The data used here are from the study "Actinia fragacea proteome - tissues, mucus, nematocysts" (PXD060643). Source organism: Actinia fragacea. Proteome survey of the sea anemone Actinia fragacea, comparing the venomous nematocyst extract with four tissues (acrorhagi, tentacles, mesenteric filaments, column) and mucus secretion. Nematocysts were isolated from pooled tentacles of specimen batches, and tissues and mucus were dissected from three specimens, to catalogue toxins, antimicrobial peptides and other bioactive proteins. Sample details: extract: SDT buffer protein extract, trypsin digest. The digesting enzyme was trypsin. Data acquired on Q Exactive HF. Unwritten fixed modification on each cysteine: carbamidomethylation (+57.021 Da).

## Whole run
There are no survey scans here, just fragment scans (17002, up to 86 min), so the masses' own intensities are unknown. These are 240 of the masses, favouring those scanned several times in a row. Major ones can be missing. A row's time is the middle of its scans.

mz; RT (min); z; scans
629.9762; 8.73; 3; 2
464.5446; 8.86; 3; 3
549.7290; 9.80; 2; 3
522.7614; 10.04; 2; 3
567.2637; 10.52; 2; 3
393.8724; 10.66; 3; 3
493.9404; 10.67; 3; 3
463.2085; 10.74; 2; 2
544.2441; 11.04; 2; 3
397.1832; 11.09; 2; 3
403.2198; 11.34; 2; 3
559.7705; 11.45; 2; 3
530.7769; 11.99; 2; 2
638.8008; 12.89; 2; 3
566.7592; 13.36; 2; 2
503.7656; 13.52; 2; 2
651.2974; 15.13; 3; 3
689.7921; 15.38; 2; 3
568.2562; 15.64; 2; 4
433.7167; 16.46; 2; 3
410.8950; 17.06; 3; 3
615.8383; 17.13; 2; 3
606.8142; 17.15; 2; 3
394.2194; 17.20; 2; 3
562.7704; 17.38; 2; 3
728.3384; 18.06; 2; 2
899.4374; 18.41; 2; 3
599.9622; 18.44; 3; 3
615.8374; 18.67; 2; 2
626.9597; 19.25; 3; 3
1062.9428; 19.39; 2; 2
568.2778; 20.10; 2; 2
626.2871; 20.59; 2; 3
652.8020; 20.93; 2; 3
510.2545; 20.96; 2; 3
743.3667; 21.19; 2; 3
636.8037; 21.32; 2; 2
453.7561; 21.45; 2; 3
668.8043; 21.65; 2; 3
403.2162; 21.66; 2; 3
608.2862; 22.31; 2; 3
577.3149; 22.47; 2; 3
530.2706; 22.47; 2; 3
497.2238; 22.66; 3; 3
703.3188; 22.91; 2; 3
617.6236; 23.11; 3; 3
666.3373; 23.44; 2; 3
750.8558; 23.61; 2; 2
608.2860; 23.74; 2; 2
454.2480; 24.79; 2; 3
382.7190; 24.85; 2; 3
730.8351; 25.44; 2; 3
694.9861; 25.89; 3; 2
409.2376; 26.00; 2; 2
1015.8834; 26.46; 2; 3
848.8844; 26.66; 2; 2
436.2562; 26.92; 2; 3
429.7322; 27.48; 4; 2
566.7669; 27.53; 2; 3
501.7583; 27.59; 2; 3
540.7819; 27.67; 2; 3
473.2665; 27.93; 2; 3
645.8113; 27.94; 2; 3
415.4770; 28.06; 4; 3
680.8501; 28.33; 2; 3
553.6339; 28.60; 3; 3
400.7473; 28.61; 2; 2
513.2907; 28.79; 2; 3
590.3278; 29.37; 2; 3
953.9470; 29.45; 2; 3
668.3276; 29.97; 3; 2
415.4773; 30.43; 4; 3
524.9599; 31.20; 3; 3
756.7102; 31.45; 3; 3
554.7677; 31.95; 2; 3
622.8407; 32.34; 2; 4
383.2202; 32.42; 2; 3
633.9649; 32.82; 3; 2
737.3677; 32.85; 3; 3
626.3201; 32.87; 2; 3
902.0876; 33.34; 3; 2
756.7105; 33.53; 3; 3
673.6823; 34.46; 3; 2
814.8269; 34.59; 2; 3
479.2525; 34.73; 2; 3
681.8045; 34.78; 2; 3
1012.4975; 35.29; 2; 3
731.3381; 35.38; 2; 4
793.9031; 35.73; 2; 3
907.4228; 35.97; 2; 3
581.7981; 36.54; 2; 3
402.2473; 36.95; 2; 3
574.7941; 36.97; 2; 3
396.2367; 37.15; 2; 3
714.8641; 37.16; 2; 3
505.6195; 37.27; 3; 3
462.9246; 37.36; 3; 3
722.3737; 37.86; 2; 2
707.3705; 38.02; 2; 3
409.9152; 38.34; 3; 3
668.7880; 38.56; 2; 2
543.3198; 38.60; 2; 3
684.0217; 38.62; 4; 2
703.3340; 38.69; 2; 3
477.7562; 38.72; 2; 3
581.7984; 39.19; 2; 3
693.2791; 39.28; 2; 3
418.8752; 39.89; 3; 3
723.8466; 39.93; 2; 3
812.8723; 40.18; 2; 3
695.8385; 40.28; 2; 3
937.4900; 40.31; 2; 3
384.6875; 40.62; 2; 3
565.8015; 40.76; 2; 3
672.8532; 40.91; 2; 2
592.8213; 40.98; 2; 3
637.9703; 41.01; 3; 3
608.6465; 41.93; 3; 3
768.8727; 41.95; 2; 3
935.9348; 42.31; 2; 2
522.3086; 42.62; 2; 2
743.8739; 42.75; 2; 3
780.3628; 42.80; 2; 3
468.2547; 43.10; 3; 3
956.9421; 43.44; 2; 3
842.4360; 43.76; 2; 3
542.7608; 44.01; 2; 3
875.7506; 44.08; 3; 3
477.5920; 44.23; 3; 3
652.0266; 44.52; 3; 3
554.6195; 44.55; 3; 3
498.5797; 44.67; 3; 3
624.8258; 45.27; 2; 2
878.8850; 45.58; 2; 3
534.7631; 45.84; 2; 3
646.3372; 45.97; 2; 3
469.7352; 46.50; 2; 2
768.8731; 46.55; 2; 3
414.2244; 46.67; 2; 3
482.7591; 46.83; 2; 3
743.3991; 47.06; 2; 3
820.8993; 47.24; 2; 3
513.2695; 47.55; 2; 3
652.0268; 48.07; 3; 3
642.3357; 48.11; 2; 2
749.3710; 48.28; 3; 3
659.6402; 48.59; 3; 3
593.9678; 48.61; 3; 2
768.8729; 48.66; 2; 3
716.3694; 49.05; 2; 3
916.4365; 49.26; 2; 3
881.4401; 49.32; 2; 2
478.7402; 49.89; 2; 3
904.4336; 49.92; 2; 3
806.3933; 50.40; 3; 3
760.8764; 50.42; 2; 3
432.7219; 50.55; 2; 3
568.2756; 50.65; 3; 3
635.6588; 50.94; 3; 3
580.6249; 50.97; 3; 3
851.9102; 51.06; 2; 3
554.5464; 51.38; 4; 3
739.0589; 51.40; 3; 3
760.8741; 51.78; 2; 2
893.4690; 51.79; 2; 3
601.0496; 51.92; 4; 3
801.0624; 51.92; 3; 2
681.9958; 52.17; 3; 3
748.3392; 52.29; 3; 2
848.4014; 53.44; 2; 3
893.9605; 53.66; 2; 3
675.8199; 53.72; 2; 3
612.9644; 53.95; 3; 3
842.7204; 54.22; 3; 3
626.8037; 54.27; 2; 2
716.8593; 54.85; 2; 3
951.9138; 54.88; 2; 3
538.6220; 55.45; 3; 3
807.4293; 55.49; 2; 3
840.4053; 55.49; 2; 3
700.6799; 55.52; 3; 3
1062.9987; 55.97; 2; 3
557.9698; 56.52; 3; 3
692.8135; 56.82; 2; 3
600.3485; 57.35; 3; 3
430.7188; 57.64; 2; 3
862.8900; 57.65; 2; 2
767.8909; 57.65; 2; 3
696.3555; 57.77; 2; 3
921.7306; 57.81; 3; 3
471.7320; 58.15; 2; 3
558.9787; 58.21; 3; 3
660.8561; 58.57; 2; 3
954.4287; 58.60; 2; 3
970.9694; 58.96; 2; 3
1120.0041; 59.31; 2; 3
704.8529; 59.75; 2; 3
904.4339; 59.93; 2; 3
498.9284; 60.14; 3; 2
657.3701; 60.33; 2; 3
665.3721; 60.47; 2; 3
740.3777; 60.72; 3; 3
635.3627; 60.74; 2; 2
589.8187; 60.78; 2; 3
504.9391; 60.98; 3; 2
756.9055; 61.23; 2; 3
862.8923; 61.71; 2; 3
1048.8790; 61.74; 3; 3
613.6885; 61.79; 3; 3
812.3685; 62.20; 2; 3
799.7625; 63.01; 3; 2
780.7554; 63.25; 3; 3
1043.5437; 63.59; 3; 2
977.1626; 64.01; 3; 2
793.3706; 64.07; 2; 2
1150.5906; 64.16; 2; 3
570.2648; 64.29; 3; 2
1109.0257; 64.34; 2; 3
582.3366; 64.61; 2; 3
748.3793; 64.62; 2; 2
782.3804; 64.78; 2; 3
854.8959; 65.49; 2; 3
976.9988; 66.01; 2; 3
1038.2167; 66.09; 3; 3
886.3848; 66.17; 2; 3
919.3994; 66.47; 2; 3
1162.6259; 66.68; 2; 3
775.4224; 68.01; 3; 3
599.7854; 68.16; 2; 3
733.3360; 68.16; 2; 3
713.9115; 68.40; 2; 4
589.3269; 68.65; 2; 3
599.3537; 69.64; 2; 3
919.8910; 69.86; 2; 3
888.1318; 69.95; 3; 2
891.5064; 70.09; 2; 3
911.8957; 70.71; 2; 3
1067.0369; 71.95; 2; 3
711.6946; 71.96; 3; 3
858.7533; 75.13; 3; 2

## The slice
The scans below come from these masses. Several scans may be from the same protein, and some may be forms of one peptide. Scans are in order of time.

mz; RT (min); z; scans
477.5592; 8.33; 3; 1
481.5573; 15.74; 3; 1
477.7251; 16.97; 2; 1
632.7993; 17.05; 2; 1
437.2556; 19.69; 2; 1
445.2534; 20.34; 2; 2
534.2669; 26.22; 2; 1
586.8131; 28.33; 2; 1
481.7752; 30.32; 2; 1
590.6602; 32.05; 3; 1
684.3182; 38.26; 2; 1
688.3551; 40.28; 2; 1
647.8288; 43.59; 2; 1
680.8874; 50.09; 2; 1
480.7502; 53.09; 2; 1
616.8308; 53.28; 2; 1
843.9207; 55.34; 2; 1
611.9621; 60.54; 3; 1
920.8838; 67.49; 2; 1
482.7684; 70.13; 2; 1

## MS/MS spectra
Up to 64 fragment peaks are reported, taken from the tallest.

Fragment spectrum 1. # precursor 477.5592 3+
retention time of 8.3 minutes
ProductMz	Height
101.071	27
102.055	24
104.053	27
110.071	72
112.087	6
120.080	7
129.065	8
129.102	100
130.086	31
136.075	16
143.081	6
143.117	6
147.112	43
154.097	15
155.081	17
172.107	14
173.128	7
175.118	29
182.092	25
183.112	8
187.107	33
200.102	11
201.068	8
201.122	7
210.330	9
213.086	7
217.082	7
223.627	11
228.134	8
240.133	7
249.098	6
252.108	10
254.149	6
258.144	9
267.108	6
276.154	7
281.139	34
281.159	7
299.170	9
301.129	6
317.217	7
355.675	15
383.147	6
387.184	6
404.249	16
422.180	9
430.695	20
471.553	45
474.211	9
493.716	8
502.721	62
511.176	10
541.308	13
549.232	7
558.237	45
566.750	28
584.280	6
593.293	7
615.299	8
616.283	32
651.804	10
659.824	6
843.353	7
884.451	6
Ions assigned: y_1 +R 175.118, y_3²⁺ +RD 223.627, y_4²⁺ +D 281.139, y_7²⁺ +PSD 430.695, y_8²⁺ +S 474.211, y_9²⁺ +G 502.721, y_10²⁺ +Q 566.750, y_11²⁺ +V 616.283, y_12²⁺ +A 651.804, b_2 +QA 200.102, b_3 +V 299.170, y_7-NH3 843.353, y_7-NH3²⁺ 422.180, y_9-H2O²⁺ 493.716, y_10-NH3²⁺ 558.237, b_2-H2O 182.092, b_3-H2O 281.159, a_1 101.071, a_2 172.107, prec-H2O³⁺ 471.553, internal-VQ 228.134, imm(R-NH3) 112.087
Putative peptide: QAVQGSPSDDRDR
Chance of being right: 99%
Protein: Protocadherin-like protein (LOC116305706, A0A6P8J133, Actinia tenebrosa)

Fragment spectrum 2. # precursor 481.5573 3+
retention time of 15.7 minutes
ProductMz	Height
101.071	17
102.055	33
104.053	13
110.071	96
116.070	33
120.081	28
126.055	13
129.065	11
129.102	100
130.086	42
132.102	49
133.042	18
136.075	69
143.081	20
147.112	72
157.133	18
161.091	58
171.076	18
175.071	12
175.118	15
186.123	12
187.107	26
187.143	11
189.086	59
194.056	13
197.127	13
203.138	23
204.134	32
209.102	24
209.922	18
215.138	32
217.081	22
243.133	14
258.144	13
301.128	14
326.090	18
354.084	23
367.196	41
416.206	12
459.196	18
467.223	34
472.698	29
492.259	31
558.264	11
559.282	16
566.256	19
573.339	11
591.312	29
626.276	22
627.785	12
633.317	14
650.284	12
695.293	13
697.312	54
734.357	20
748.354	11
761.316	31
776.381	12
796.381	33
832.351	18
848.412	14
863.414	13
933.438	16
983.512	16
Ions assigned: y_1 +K 147.112, y_2 +G 204.134, y_3 +Y 367.196, y_6 +SGD 626.276, y_7 +A 697.312, y_8 +V 796.381, y_9 +H 933.438, y_9²⁺ 467.223, y_12²⁺ +SAY 627.785, b_2 +TS 189.086, y_1-H2O 129.102, y_1-NH3 130.086, y_2-H2O 186.123, y_2-NH3 187.107, b_2-H2O 171.076, a_2 161.091, internal-SS 175.071, internal-VAS 258.144, internal-YH 301.128, internal-SAYH 459.196, imm(H) 110.071, imm(Y) 136.075
Putative peptide: TSSAYHVASGDYGK
Chance of being right: 99%
Protein: Protocadherin-like protein (LOC116305706, A0A6P8J133, Actinia tenebrosa)

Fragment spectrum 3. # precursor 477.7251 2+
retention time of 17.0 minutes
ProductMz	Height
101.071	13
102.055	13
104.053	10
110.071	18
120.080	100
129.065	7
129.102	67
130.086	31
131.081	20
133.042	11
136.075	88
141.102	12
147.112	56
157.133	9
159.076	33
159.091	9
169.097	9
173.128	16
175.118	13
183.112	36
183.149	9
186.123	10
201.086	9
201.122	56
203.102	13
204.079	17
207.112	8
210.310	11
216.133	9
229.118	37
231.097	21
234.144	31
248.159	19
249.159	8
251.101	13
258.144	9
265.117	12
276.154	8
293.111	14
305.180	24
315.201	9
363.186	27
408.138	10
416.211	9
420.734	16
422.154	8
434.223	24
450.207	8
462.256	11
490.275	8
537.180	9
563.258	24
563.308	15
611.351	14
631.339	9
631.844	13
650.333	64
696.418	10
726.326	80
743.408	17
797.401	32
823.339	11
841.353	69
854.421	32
Ions assigned: y_1 +K 147.112, y_2 +S 234.144, y_3 +A 305.180, y_4 +E 434.223, y_6 +YE 726.326, y_7 +D 841.353, b_2 +LD 229.118, y_1-H2O 129.102, y_1-NH3 130.086, y_2-H2O 216.133, y_4-H2O 416.211, y_7-H2O 823.339, a_2 201.122, internal-DYE 408.138, internal-YEE 422.154, internal-DYEE 537.180, imm(E) 102.055, imm(Y) 136.075
Putative peptide: LDYEEASK
Chance of being right: 99%
Protein: Protocadherin-like protein (LOC116305706, A0A6P8J133, Actinia tenebrosa)

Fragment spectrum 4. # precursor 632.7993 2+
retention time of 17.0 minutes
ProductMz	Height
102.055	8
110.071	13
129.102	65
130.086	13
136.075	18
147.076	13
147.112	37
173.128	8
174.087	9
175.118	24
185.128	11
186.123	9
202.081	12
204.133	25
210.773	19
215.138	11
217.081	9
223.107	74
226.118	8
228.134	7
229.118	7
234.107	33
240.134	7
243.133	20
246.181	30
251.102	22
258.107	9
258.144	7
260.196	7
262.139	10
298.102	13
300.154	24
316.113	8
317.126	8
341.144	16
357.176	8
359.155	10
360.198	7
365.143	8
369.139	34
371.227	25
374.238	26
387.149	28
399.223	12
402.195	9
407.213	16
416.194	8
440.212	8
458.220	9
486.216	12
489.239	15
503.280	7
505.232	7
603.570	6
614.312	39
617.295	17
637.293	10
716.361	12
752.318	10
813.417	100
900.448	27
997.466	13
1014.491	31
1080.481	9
Ions assigned: y_1 +R 175.118, y_3 +NA 360.198, y_4 +E 489.239, y_5 +Q 617.295, y_6 +V 716.361, y_7 +P 813.417, y_7²⁺ 407.213, y_8 +S 900.448, y_9 +N 1014.491, b_2 +SY 251.102, b_3 +N 365.143, y_9-NH3 997.466, a_2 223.107, internal-VQE 357.176, imm(E) 102.055, imm(Y) 136.075
Putative peptide: SYNSPVQENAR
Chance of being right: 99%
Protein: Protocadherin-like protein (LOC116305706, A0A6P8J133, Actinia tenebrosa)

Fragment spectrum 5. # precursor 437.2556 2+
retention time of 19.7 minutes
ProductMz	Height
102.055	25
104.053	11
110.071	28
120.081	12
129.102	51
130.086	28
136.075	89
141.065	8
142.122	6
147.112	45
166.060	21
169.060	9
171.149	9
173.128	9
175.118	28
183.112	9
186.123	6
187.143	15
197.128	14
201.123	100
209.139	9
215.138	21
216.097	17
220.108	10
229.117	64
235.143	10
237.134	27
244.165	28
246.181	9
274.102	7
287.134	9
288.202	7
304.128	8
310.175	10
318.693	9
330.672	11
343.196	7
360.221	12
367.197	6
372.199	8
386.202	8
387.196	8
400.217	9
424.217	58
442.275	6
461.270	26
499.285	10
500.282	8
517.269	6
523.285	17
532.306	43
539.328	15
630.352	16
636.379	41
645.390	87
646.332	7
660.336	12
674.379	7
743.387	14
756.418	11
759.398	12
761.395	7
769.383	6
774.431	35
Ions assigned: y_1 +K 147.112, y_2 +V 246.181, y_3 +N 360.221, y_4 +T 461.270, y_5 +A 532.306, y_6 +L 645.390, y_7 +E 774.431, b_2 +VE 229.117, y_1-H2O 129.102, y_1-NH3 130.086, y_3-NH3 343.196, y_7-H2O 756.418, a_2 201.123, internal-ATN 287.134, internal-ATNV 386.202, internal-LATN 400.217, imm(E) 102.055
Putative peptide: VELATNVK
Chance of being right: 99%
Protein: Protocadherin-like protein (LOC116305706, A0A6P8J133, Actinia tenebrosa)

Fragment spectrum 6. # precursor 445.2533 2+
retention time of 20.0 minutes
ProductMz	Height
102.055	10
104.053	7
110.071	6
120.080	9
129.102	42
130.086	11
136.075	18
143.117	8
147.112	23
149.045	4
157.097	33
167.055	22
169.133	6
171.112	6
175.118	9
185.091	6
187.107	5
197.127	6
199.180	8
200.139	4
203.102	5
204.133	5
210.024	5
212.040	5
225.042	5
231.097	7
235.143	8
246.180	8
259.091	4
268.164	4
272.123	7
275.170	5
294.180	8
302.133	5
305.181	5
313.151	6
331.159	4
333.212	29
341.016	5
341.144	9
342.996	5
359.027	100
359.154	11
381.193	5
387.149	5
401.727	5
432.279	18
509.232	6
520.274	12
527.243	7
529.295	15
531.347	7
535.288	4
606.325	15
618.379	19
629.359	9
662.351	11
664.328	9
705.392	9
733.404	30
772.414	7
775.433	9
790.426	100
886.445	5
Ions assigned: y_1 +K 147.112, y_2 +V 246.180, y_3 +S 333.212, y_4 +V 432.279, y_5 +V 531.347, y_6 +S 618.379, y_7 +D 733.404, y_8 +G 790.426, b_2 +VG 157.097, b_3 +D 272.123, b_4 +S 359.154, y_1-NH3 130.086, y_8-H2O 772.414, b_4-H2O 341.144, a_2 129.102, a_4 331.159, internal-SV 187.107, internal-DSV 302.133
Putative peptide: VGDSVVSVK
Chance of being right: 99%
Protein: Protocadherin-like protein (LOC116305706, A0A6P8J133, Actinia tenebrosa)

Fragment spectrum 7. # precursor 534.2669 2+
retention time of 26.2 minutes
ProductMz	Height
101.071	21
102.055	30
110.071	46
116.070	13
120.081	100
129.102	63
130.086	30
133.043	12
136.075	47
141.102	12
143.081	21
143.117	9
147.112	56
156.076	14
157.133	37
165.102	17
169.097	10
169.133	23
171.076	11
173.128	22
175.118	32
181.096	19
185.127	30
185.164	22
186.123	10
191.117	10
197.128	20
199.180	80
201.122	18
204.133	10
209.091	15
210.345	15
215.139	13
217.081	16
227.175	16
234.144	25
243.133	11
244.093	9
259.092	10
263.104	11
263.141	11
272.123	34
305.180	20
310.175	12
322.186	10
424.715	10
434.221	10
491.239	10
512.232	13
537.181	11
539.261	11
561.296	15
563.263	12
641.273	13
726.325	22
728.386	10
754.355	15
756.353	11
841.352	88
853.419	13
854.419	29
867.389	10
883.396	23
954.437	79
Against scan 3, the neutral mass is about 113.08 Da heavier. The peaks in common include scan 3's y_1, y_2, y_3, y_4, y_6 and y_7.
Ions assigned: y_1 +K 147.112, y_2 +S 234.144, y_3 +A 305.180, y_4 +E 434.221, y_5 +E 563.263, y_6 +Y 726.325, y_7 +D 841.352, y_8 +L 954.437, b_2 +IL 227.175, y_1-H2O 129.102, y_1-NH3 130.086, a_2 199.180, internal-DYEE 537.181, imm(E) 102.055, imm(Y) 136.075
Putative peptide: ILDYEEASK
Chance of being right: 99%
Protein: Protocadherin-like protein (LOC116305706, A0A6P8J133, Actinia tenebrosa)

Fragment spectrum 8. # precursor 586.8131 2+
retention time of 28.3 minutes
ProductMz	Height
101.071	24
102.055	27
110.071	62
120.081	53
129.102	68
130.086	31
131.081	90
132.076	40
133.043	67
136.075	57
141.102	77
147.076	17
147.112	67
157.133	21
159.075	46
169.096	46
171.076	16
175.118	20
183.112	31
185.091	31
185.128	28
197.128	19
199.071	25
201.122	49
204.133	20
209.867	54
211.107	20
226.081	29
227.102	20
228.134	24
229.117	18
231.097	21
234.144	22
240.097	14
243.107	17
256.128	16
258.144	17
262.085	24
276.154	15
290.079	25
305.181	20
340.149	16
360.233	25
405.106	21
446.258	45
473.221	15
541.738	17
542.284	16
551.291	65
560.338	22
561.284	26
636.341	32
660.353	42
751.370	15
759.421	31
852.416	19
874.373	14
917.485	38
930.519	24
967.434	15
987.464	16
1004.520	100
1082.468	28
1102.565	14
Ions assigned: y_1 +K 147.112, y_2 +E 276.154, y_4 +GL 446.258, y_5 +D 561.284, y_6 +V 660.353, y_7 +V 759.421, y_9 +GT 917.485, y_10 +S 1004.520, y_11²⁺ +P 551.291, b_2 +AP 169.096, b_3 +S 256.128, y_1-H2O 129.102, y_1-NH3 130.086, y_2-H2O 258.144, y_11-H2O²⁺ 542.284, a_2 141.102, a_3 228.134, imm(E) 102.055
Putative peptide: APSGTVVDGLEK
Chance of being right: 99%
Protein: Protocadherin-like protein (LOC116305706, A0A6P8J133, Actinia tenebrosa)

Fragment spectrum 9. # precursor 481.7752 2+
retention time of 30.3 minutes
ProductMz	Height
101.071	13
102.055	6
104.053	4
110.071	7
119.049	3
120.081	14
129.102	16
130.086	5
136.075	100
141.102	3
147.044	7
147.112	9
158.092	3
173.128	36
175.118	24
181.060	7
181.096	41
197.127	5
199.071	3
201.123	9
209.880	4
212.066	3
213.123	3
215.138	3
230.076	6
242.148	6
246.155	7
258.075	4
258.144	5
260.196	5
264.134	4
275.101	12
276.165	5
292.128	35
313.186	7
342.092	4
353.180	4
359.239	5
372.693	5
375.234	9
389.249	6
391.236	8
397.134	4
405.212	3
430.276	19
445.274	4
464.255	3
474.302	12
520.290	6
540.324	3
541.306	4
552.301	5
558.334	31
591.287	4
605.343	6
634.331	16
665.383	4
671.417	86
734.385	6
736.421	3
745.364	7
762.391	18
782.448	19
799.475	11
Ions assigned: y_1 +R 175.118, y_2 +A 246.155, y_3 +I 359.239, y_4 +A 430.276, y_5 +Q 558.334, y_6 +L 671.417, y_7 +Q 799.475, b_2 +YQ 292.128, b_3 +L 405.212, y_1-NH3 158.092, y_5-NH3 541.306, y_7-NH3 782.448, b_2-NH3 275.101, a_2 264.134, internal-QL 242.148, internal-LQA 313.186, imm(Q) 101.071, imm(Y) 136.075
Putative peptide: YQLQAIAR
Chance of being right: 99%
Protein: Protocadherin-like protein (LOC116305706, A0A6P8J133, Actinia tenebrosa)

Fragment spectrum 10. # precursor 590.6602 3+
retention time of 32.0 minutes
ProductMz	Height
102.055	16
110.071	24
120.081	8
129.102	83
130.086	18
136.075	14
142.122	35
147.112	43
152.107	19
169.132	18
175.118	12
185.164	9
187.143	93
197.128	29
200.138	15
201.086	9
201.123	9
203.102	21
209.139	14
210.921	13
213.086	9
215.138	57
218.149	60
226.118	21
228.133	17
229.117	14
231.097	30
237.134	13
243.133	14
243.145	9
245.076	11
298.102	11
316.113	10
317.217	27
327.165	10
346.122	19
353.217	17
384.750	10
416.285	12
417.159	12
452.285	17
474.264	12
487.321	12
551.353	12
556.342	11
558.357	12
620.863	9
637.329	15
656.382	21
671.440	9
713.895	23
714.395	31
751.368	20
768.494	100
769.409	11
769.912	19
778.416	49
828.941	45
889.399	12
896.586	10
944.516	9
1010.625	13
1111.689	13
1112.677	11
Ions assigned: y_1 +K 147.112, y_2 +A 218.149, y_3 +V 317.217, y_4 +V 416.285, y_5 +A 487.321, y_6 +A 558.357, y_7 +L 671.440, y_8 +P 768.494, y_8²⁺ 384.750, y_9 +K 896.586, y_10 +N 1010.625, y_11²⁺ +T 556.342, y_12²⁺ +E 620.863, y_13²⁺ +A 656.382, y_14²⁺ +D 713.895, y_15²⁺ +E 778.416, y_16²⁺ +T 828.941, b_2 +IT 215.138, y_1-H2O 129.102, y_1-NH3 130.086, y_2-H2O 200.138, y_2-NH3 201.123, y_15-H2O²⁺ 769.409, b_2-H2O 197.128, a_2 187.143, internal-AE 201.086, internal-TE-CO 203.102, internal-TE-H2O 213.086, internal-TE 231.097, internal-NK 243.145, internal-ED 245.076, internal-EDA-H2O 298.102, internal-EDA 316.113, internal-TED 346.122, internal-PLAA 353.217, internal-TEDA 417.159, internal-PLAAV 452.285, internal-PLAAVV 551.353, imm(E) 102.055, y_14²⁺ iso1 714.395, y_15-H2O²⁺ iso1 769.912
Putative peptide: ITEDAETNKPLAAVVAK
Chance of being right: 99%
Protein: Protocadherin-like protein (LOC116305706, A0A6P8J133, Actinia tenebrosa)

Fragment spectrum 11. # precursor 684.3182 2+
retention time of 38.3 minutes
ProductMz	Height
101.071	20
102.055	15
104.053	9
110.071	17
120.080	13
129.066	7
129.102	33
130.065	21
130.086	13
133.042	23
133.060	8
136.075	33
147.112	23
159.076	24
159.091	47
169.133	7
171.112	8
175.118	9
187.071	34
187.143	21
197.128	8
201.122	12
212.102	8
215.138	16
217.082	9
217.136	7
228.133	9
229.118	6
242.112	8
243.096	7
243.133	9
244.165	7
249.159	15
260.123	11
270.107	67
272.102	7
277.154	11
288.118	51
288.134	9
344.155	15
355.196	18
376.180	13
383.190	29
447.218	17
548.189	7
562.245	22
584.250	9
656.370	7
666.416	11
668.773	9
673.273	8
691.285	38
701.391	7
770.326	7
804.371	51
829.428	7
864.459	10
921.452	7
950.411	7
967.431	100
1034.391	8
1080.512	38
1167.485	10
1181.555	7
Ions assigned: y_1 +K 147.112, y_3 +ND 376.180, y_4 +A 447.218, y_5 +D 562.245, y_6 +E 691.285, y_7 +I 804.371, y_8 +Y 967.431, y_9 +I 1080.512, y_10 +T 1181.555, b_2 +DA 187.071, b_3 +T 288.118, y_1-H2O 129.102, y_1-NH3 130.086, y_6-H2O 673.273, y_8-NH3 950.411, b_3-H2O 270.107, b_4-H2O 383.190, a_2 159.076, a_3 260.123, internal-TI-CO 187.143, internal-TI-H2O 197.128, internal-TI 215.138, internal-IE 243.133, internal-IY-CO 249.159, internal-IY 277.154, imm(E) 102.055, imm(Y) 136.075
Putative peptide: DATIYIEDANDK
Chance of being right: 99%
Protein: Protocadherin-like protein (LOC116305706, A0A6P8J133, Actinia tenebrosa)

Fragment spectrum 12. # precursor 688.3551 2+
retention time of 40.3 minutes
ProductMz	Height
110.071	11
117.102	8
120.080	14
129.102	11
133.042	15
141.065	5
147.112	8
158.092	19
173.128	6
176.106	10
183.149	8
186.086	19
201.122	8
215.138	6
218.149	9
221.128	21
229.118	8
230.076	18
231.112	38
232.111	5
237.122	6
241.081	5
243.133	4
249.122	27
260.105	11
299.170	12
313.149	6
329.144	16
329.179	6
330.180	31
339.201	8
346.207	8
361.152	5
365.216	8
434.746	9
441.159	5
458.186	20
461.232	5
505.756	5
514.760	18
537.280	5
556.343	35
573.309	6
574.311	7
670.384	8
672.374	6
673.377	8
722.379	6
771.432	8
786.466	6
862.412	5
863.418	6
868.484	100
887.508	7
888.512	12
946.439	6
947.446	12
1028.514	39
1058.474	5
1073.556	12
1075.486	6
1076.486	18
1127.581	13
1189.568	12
Ions assigned: y_1 +K 147.112, y_2 +A 218.149, y_3 +Q 346.207, y_5 +PI 556.343, y_6 +N 670.384, y_7 +T 771.432, y_8 +P 868.484, y_8²⁺ 434.746, y_9 +C 1028.514, y_9²⁺ 514.760, y_10 +V 1127.581, b_2 +FT 249.122, y_1-H2O 129.102, y_2-NH3 201.122, y_3-NH3 329.179, y_9-H2O²⁺ 505.756, b_2-H2O 231.112, b_3-H2O 330.180, a_2 221.128, internal-VC-CO 232.111, internal-VC 260.105, internal-PTN 313.149, internal-PIQ 339.201, internal-TVC 361.152, imm(F) 120.080, imm(C(cam)) 133.042
Putative peptide: FTVCPTNPIQAK
Chance of being right: 99%
Protein: Protocadherin-like protein (LOC116305706, A0A6P8J133, Actinia tenebrosa)

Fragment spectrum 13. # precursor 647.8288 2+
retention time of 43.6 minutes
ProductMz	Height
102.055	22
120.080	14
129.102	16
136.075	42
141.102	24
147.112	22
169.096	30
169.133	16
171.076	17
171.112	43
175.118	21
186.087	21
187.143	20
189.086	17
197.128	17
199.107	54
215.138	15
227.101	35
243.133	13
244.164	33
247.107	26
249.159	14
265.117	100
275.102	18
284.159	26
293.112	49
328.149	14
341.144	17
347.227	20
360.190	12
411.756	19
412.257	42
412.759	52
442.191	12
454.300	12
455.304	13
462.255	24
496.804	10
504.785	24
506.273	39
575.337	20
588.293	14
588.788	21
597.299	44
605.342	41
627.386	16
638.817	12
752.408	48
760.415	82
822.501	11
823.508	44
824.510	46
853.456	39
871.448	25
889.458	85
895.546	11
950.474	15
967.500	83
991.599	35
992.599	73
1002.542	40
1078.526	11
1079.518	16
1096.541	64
Ions assigned: y_1 +R 175.118, y_4 +TVM 506.273, y_5 +V 605.342, y_6 +F 752.408, y_7 +T 853.456, y_8 +N 967.500, y_9 +E 1096.541, y_10²⁺ +P 597.299, b_2 +TP 199.107, b_3 +E 328.149, b_4 +N 442.191, y_8-NH3 950.474, y_9-H2O 1078.526, y_9-NH3 1079.518, y_10-H2O²⁺ 588.293, y_10-NH3²⁺ 588.788, a_2 171.112, prec-H2O²⁺ 638.817, internal-PEN 341.144, imm(E) 102.055, imm(F) 120.080
Putative peptide: TPENTFVTVMR
Chance of being right: 99%
Protein: Protocadherin-like protein (LOC116305706, A0A6P8J133, Actinia tenebrosa)

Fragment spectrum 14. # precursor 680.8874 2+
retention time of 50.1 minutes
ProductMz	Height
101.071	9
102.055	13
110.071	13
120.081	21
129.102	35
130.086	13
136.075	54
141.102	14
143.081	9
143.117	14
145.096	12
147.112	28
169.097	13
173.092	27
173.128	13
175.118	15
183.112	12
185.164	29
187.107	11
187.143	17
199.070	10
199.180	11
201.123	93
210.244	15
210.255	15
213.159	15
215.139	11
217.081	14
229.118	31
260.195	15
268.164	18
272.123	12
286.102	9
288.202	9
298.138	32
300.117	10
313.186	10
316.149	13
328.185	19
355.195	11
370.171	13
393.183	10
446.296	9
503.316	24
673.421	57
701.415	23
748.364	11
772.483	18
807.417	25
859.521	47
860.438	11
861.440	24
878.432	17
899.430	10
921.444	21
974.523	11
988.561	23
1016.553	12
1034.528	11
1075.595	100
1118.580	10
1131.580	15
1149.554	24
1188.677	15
Ions assigned: y_1 +K 147.112, y_2 +I 260.195, y_4 +SV 446.296, y_5 +G 503.316, y_7 +GL 673.421, y_8 +V 772.483, y_9 +S 859.521, y_10 +E 988.561, y_11 +S 1075.595, y_12 +I 1188.677, b_2 +AT 173.092, y_1-H2O 129.102, y_1-NH3 130.086, b_3-H2O 268.164, b_4-H2O 355.195, a_2 145.096, internal-ESV-H2O 298.138, internal-ESV 316.149, imm(E) 102.055
Putative peptide: ATISESVGLGSVIK
Chance of being right: 99%
Protein: Protocadherin-like protein (LOC116305706, A0A6P8J133, Actinia tenebrosa)

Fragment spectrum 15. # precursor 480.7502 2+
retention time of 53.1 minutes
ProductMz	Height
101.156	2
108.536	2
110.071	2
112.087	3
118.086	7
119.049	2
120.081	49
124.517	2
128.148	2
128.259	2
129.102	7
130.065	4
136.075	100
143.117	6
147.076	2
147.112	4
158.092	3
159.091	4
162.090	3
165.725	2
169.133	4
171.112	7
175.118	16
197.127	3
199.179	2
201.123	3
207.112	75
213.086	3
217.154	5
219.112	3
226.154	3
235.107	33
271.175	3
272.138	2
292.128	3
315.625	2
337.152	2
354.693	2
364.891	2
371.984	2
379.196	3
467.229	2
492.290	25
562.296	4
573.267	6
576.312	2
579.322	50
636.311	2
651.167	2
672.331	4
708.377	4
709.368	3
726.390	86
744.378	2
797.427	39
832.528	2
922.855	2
Ions assigned: y_1 +R 175.118, y_4 +GFL 492.290, y_5 +S 579.322, y_6 +F 726.390, y_7 +A 797.427, b_2 +YA 235.107, y_1-NH3 158.092, y_2-NH3 271.175, y_5-NH3 562.296, y_6-H2O 708.377, y_6-NH3 709.368, y_6-H2O²⁺ 354.693, a_2 207.112, internal-AF 219.112, internal-FSG 292.128, imm(R-NH3) 112.087, imm(F) 120.081, imm(Y) 136.075
Putative peptide: YAFSGFLR
Chance of being right: 99%
Protein: 40S ribosomal protein S21 (LOC116293629, A0A6P8HPF4, Actinia tenebrosa)

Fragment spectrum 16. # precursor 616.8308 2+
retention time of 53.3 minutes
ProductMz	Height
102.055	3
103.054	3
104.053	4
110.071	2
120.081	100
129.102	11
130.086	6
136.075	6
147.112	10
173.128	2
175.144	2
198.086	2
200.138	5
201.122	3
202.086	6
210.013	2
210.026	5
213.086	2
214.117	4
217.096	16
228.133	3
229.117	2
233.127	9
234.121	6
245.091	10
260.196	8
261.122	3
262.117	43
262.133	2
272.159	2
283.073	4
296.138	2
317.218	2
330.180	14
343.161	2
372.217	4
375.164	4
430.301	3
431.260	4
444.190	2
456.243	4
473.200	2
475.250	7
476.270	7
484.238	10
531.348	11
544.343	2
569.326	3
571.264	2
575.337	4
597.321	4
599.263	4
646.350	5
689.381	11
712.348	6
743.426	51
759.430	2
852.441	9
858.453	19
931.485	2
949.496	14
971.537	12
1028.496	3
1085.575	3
Ions assigned: y_1 +K 147.112, y_2 +I 260.196, y_4 +GL 430.301, y_5 +T 531.348, y_7 +PD 743.426, y_7²⁺ 372.217, y_8 +D 858.453, y_9 +I 971.537, y_10 +N 1085.575, b_2 +FN 262.117, y_1-H2O 129.102, y_1-NH3 130.086, b_2-NH3 245.091, b_4-NH3 473.200, a_2 234.121, internal-NI-CO 200.138, internal-ID-CO 201.122, internal-DP 213.086, internal-NI 228.133, internal-ID 229.117, internal-TGL 272.159, internal-NID 343.161, internal-PDTGL 484.238, internal-PDTGLI 597.321, imm(F) 120.081
Putative peptide: FNIDPDTGLIK
Chance of being right: 99%
Protein: Protocadherin-like protein (LOC116305706, A0A6P8J133, Actinia tenebrosa)

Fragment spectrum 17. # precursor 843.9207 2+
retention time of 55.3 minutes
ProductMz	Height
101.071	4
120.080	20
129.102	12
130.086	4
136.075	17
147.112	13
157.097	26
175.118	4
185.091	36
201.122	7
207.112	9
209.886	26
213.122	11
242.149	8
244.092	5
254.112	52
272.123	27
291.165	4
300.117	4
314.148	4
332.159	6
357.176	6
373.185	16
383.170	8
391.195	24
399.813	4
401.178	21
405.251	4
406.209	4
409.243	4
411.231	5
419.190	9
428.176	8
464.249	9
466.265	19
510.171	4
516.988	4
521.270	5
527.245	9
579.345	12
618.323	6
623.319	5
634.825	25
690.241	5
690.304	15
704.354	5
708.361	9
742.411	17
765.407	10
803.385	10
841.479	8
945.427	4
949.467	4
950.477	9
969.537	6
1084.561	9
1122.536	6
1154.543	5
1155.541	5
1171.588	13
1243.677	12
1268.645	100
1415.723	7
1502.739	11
Ions assigned: y_1 +K 147.112, y_3 +YV 409.243, y_4 +G 466.265, y_5 +I 579.345, y_6 +Y 742.411, y_7 +V 841.479, y_8 +Q 969.537, y_9 +D 1084.561, y_10 +S 1171.588, y_11 +P 1268.645, y_11²⁺ 634.825, y_12 +F 1415.723, y_12²⁺ 708.361, y_13 +S 1502.739, b_2 +SP 185.091, b_3 +S 272.123, b_4 +F 419.190, b_9 945.427, y_1-H2O 129.102, y_1-NH3 130.086, b_3-H2O 254.112, b_4-H2O 401.178, a_2 157.097, a_4 391.195, internal-DQ 244.092, internal-PSD 300.117, internal-PSF-H2O 314.148, internal-PSF 332.159, internal-PSDQ 428.176, internal-PSDQV 527.245, internal-PSDQVY 690.304, imm(Q) 101.071, imm(F) 120.080, imm(Y) 136.075
Putative peptide: SPSFPSDQVYIGYVK
Chance of being right: 99%
Protein: Protocadherin-like protein (LOC116305706, A0A6P8J133, Actinia tenebrosa)

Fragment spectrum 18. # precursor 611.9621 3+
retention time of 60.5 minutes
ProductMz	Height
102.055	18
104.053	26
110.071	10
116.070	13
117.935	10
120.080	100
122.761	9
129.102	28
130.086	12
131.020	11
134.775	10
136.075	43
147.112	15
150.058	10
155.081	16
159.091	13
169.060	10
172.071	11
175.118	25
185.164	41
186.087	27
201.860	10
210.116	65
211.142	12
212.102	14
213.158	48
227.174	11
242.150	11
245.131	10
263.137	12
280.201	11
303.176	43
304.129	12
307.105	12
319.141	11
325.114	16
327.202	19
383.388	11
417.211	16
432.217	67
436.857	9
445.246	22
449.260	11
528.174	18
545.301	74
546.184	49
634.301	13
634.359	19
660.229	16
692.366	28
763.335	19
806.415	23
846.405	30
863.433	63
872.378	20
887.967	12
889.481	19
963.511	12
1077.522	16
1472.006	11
Ions assigned: y_1 +R 175.118, y_2 +Q 303.176, y_3 +E 432.217, y_4 +I 545.301, y_5 +F 692.366, y_6 +N 806.415, y_7 +G 863.433, y_9 +DV 1077.522, b_2 +VI 213.158, b_3 +N 327.202, b_8 872.378, y_7-NH3 846.405, a_2 185.164, internal-GN 172.071, internal-NP 212.102, internal-GNF 319.141, internal-PDSMD 546.184, imm(E) 102.055, imm(M) 104.053, imm(F) 120.080
Putative peptide: VINPDSMDVGNFIEQR
Chance of being right: 99%
Protein: Protocadherin-like protein (LOC116305706, A0A6P8J133, Actinia tenebrosa)

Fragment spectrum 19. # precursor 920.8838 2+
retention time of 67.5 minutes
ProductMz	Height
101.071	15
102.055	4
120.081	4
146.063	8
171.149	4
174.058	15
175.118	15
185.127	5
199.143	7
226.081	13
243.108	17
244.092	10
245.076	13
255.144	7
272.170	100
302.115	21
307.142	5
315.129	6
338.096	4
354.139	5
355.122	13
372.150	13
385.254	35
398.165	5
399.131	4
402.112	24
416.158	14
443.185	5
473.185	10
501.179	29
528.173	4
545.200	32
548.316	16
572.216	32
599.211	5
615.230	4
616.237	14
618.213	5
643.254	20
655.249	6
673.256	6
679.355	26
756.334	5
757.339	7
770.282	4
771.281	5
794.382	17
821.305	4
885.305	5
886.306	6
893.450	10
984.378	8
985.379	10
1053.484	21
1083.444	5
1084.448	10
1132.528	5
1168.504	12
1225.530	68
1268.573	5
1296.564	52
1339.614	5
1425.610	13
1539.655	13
Ions assigned: y_1 +R 175.118, y_2 +P 272.170, y_3 +I 385.254, y_4 +Y 548.316, y_5 +M 679.355, y_6 +D 794.382, y_7 +V 893.450, y_8 +C 1053.484, y_9 +D 1168.504, y_10 +G 1225.530, y_11 +A 1296.564, y_12 +E 1425.610, y_13 +N 1539.655, b_1 +[Acetyl]-M 174.058, b_2 +Q 302.115, b_3 +N 416.158, b_4 +E 545.200, b_5 +A 616.237, b_6 +G 673.256, y_2-NH3 255.144, b_3-NH3 399.131, b_4-NH3 528.173, b_5-NH3 599.211, b_6-H2O 655.249, a_1 146.063, internal-NE-H2O 226.081, internal-QN 243.108, internal-NE 244.092, internal-NEA 315.129, internal-QNE-H2O 354.139, internal-QNE 372.150, internal-QNEA 443.185, imm(Q) 101.071, imm(E) 102.055
Putative peptide: [Acetyl]-MQNEAGDCVDMYIPR
Chance of being right: 99%
Protein: 40S ribosomal protein S21 (LOC116293629, A0A6P8HPF4, Actinia tenebrosa)

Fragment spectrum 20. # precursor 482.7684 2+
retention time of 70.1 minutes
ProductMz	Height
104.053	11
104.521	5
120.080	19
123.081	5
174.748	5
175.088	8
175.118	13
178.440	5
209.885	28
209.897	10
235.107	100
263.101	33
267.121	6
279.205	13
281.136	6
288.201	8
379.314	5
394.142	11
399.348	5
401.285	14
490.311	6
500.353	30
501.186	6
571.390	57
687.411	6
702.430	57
Ions assigned: y_1 +R 175.118, y_2 +L 288.201, y_3 +L 401.285, y_4 +V 500.353, y_5 +A 571.390, y_6 +M 702.430, b_2 +DF 263.101, b_3 +M 394.142, a_2 235.107, imm(M) 104.053, imm(F) 120.080
Putative peptide: DFMAVLLR
Chance of being right: 99%
Protein: Protocadherin-like protein (LOC116305706, A0A6P8J133, Actinia tenebrosa)

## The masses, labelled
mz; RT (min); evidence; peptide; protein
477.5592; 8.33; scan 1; QAVQGSPSDDRDR; Protocadherin-like protein (A0A6P8J133)
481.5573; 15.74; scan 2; TSSAYHVASGDYGK; Protocadherin-like protein (A0A6P8J133)
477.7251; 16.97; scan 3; LDYEEASK; Protocadherin-like protein (A0A6P8J133)
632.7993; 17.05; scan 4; SYNSPVQENAR; Protocadherin-like protein (A0A6P8J133)
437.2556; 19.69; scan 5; VELATNVK; Protocadherin-like protein (A0A6P8J133)
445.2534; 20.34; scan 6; VGDSVVSVK; Protocadherin-like protein (A0A6P8J133)
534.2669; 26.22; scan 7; ILDYEEASK; Protocadherin-like protein (A0A6P8J133)
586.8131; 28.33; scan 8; APSGTVVDGLEK; Protocadherin-like protein (A0A6P8J133)
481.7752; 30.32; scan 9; YQLQAIAR; Protocadherin-like protein (A0A6P8J133)
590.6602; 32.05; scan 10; ITEDAETNKPLAAVVAK; Protocadherin-like protein (A0A6P8J133)
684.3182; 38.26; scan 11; DATIYIEDANDK; Protocadherin-like protein (A0A6P8J133)
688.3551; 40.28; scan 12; FTVCPTNPIQAK; Protocadherin-like protein (A0A6P8J133)
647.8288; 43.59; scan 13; TPENTFVTVMR; Protocadherin-like protein (A0A6P8J133)
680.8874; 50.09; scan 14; ATISESVGLGSVIK; Protocadherin-like protein (A0A6P8J133)
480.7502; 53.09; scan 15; YAFSGFLR; 40S ribosomal protein S21 (A0A6P8HPF4)
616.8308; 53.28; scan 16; FNIDPDTGLIK; Protocadherin-like protein (A0A6P8J133)
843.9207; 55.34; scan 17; SPSFPSDQVYIGYVK; Protocadherin-like protein (A0A6P8J133)
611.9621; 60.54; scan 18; VINPDSMDVGNFIEQR; Protocadherin-like protein (A0A6P8J133)
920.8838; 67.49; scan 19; [Acetyl]-MQNEAGDCVDMYIPR; 40S ribosomal protein S21 (A0A6P8HPF4)
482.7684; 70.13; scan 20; DFMAVLLR; Protocadherin-like protein (A0A6P8J133)

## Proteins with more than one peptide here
- Scans 1, 2, 3, 4, 5, 6, 7, 8, 9, 10, 11, 12, 13, 14, 16, 17, 18 and 20: 18 peptides of Protocadherin-like protein (LOC116305706, A0A6P8J133, Actinia tenebrosa). These scans cover residues 143-154, 579-589, 948-955, 1065-1072, 1200-1219, 1573-1581, 2016-2029, 2125-2141, 2215-2226, 2406-2418, 2857-2871, 2911-2921, 2955-2966, 3521-3534, 3654-3661 and 4391-4406 of its 4473 residues.
- Scans 15 and 19: 2 peptides of 40S ribosomal protein S21 (LOC116293629, A0A6P8HPF4, Actinia tenebrosa). These scans cover residues 1-15 and 52-59 of its 84 residues.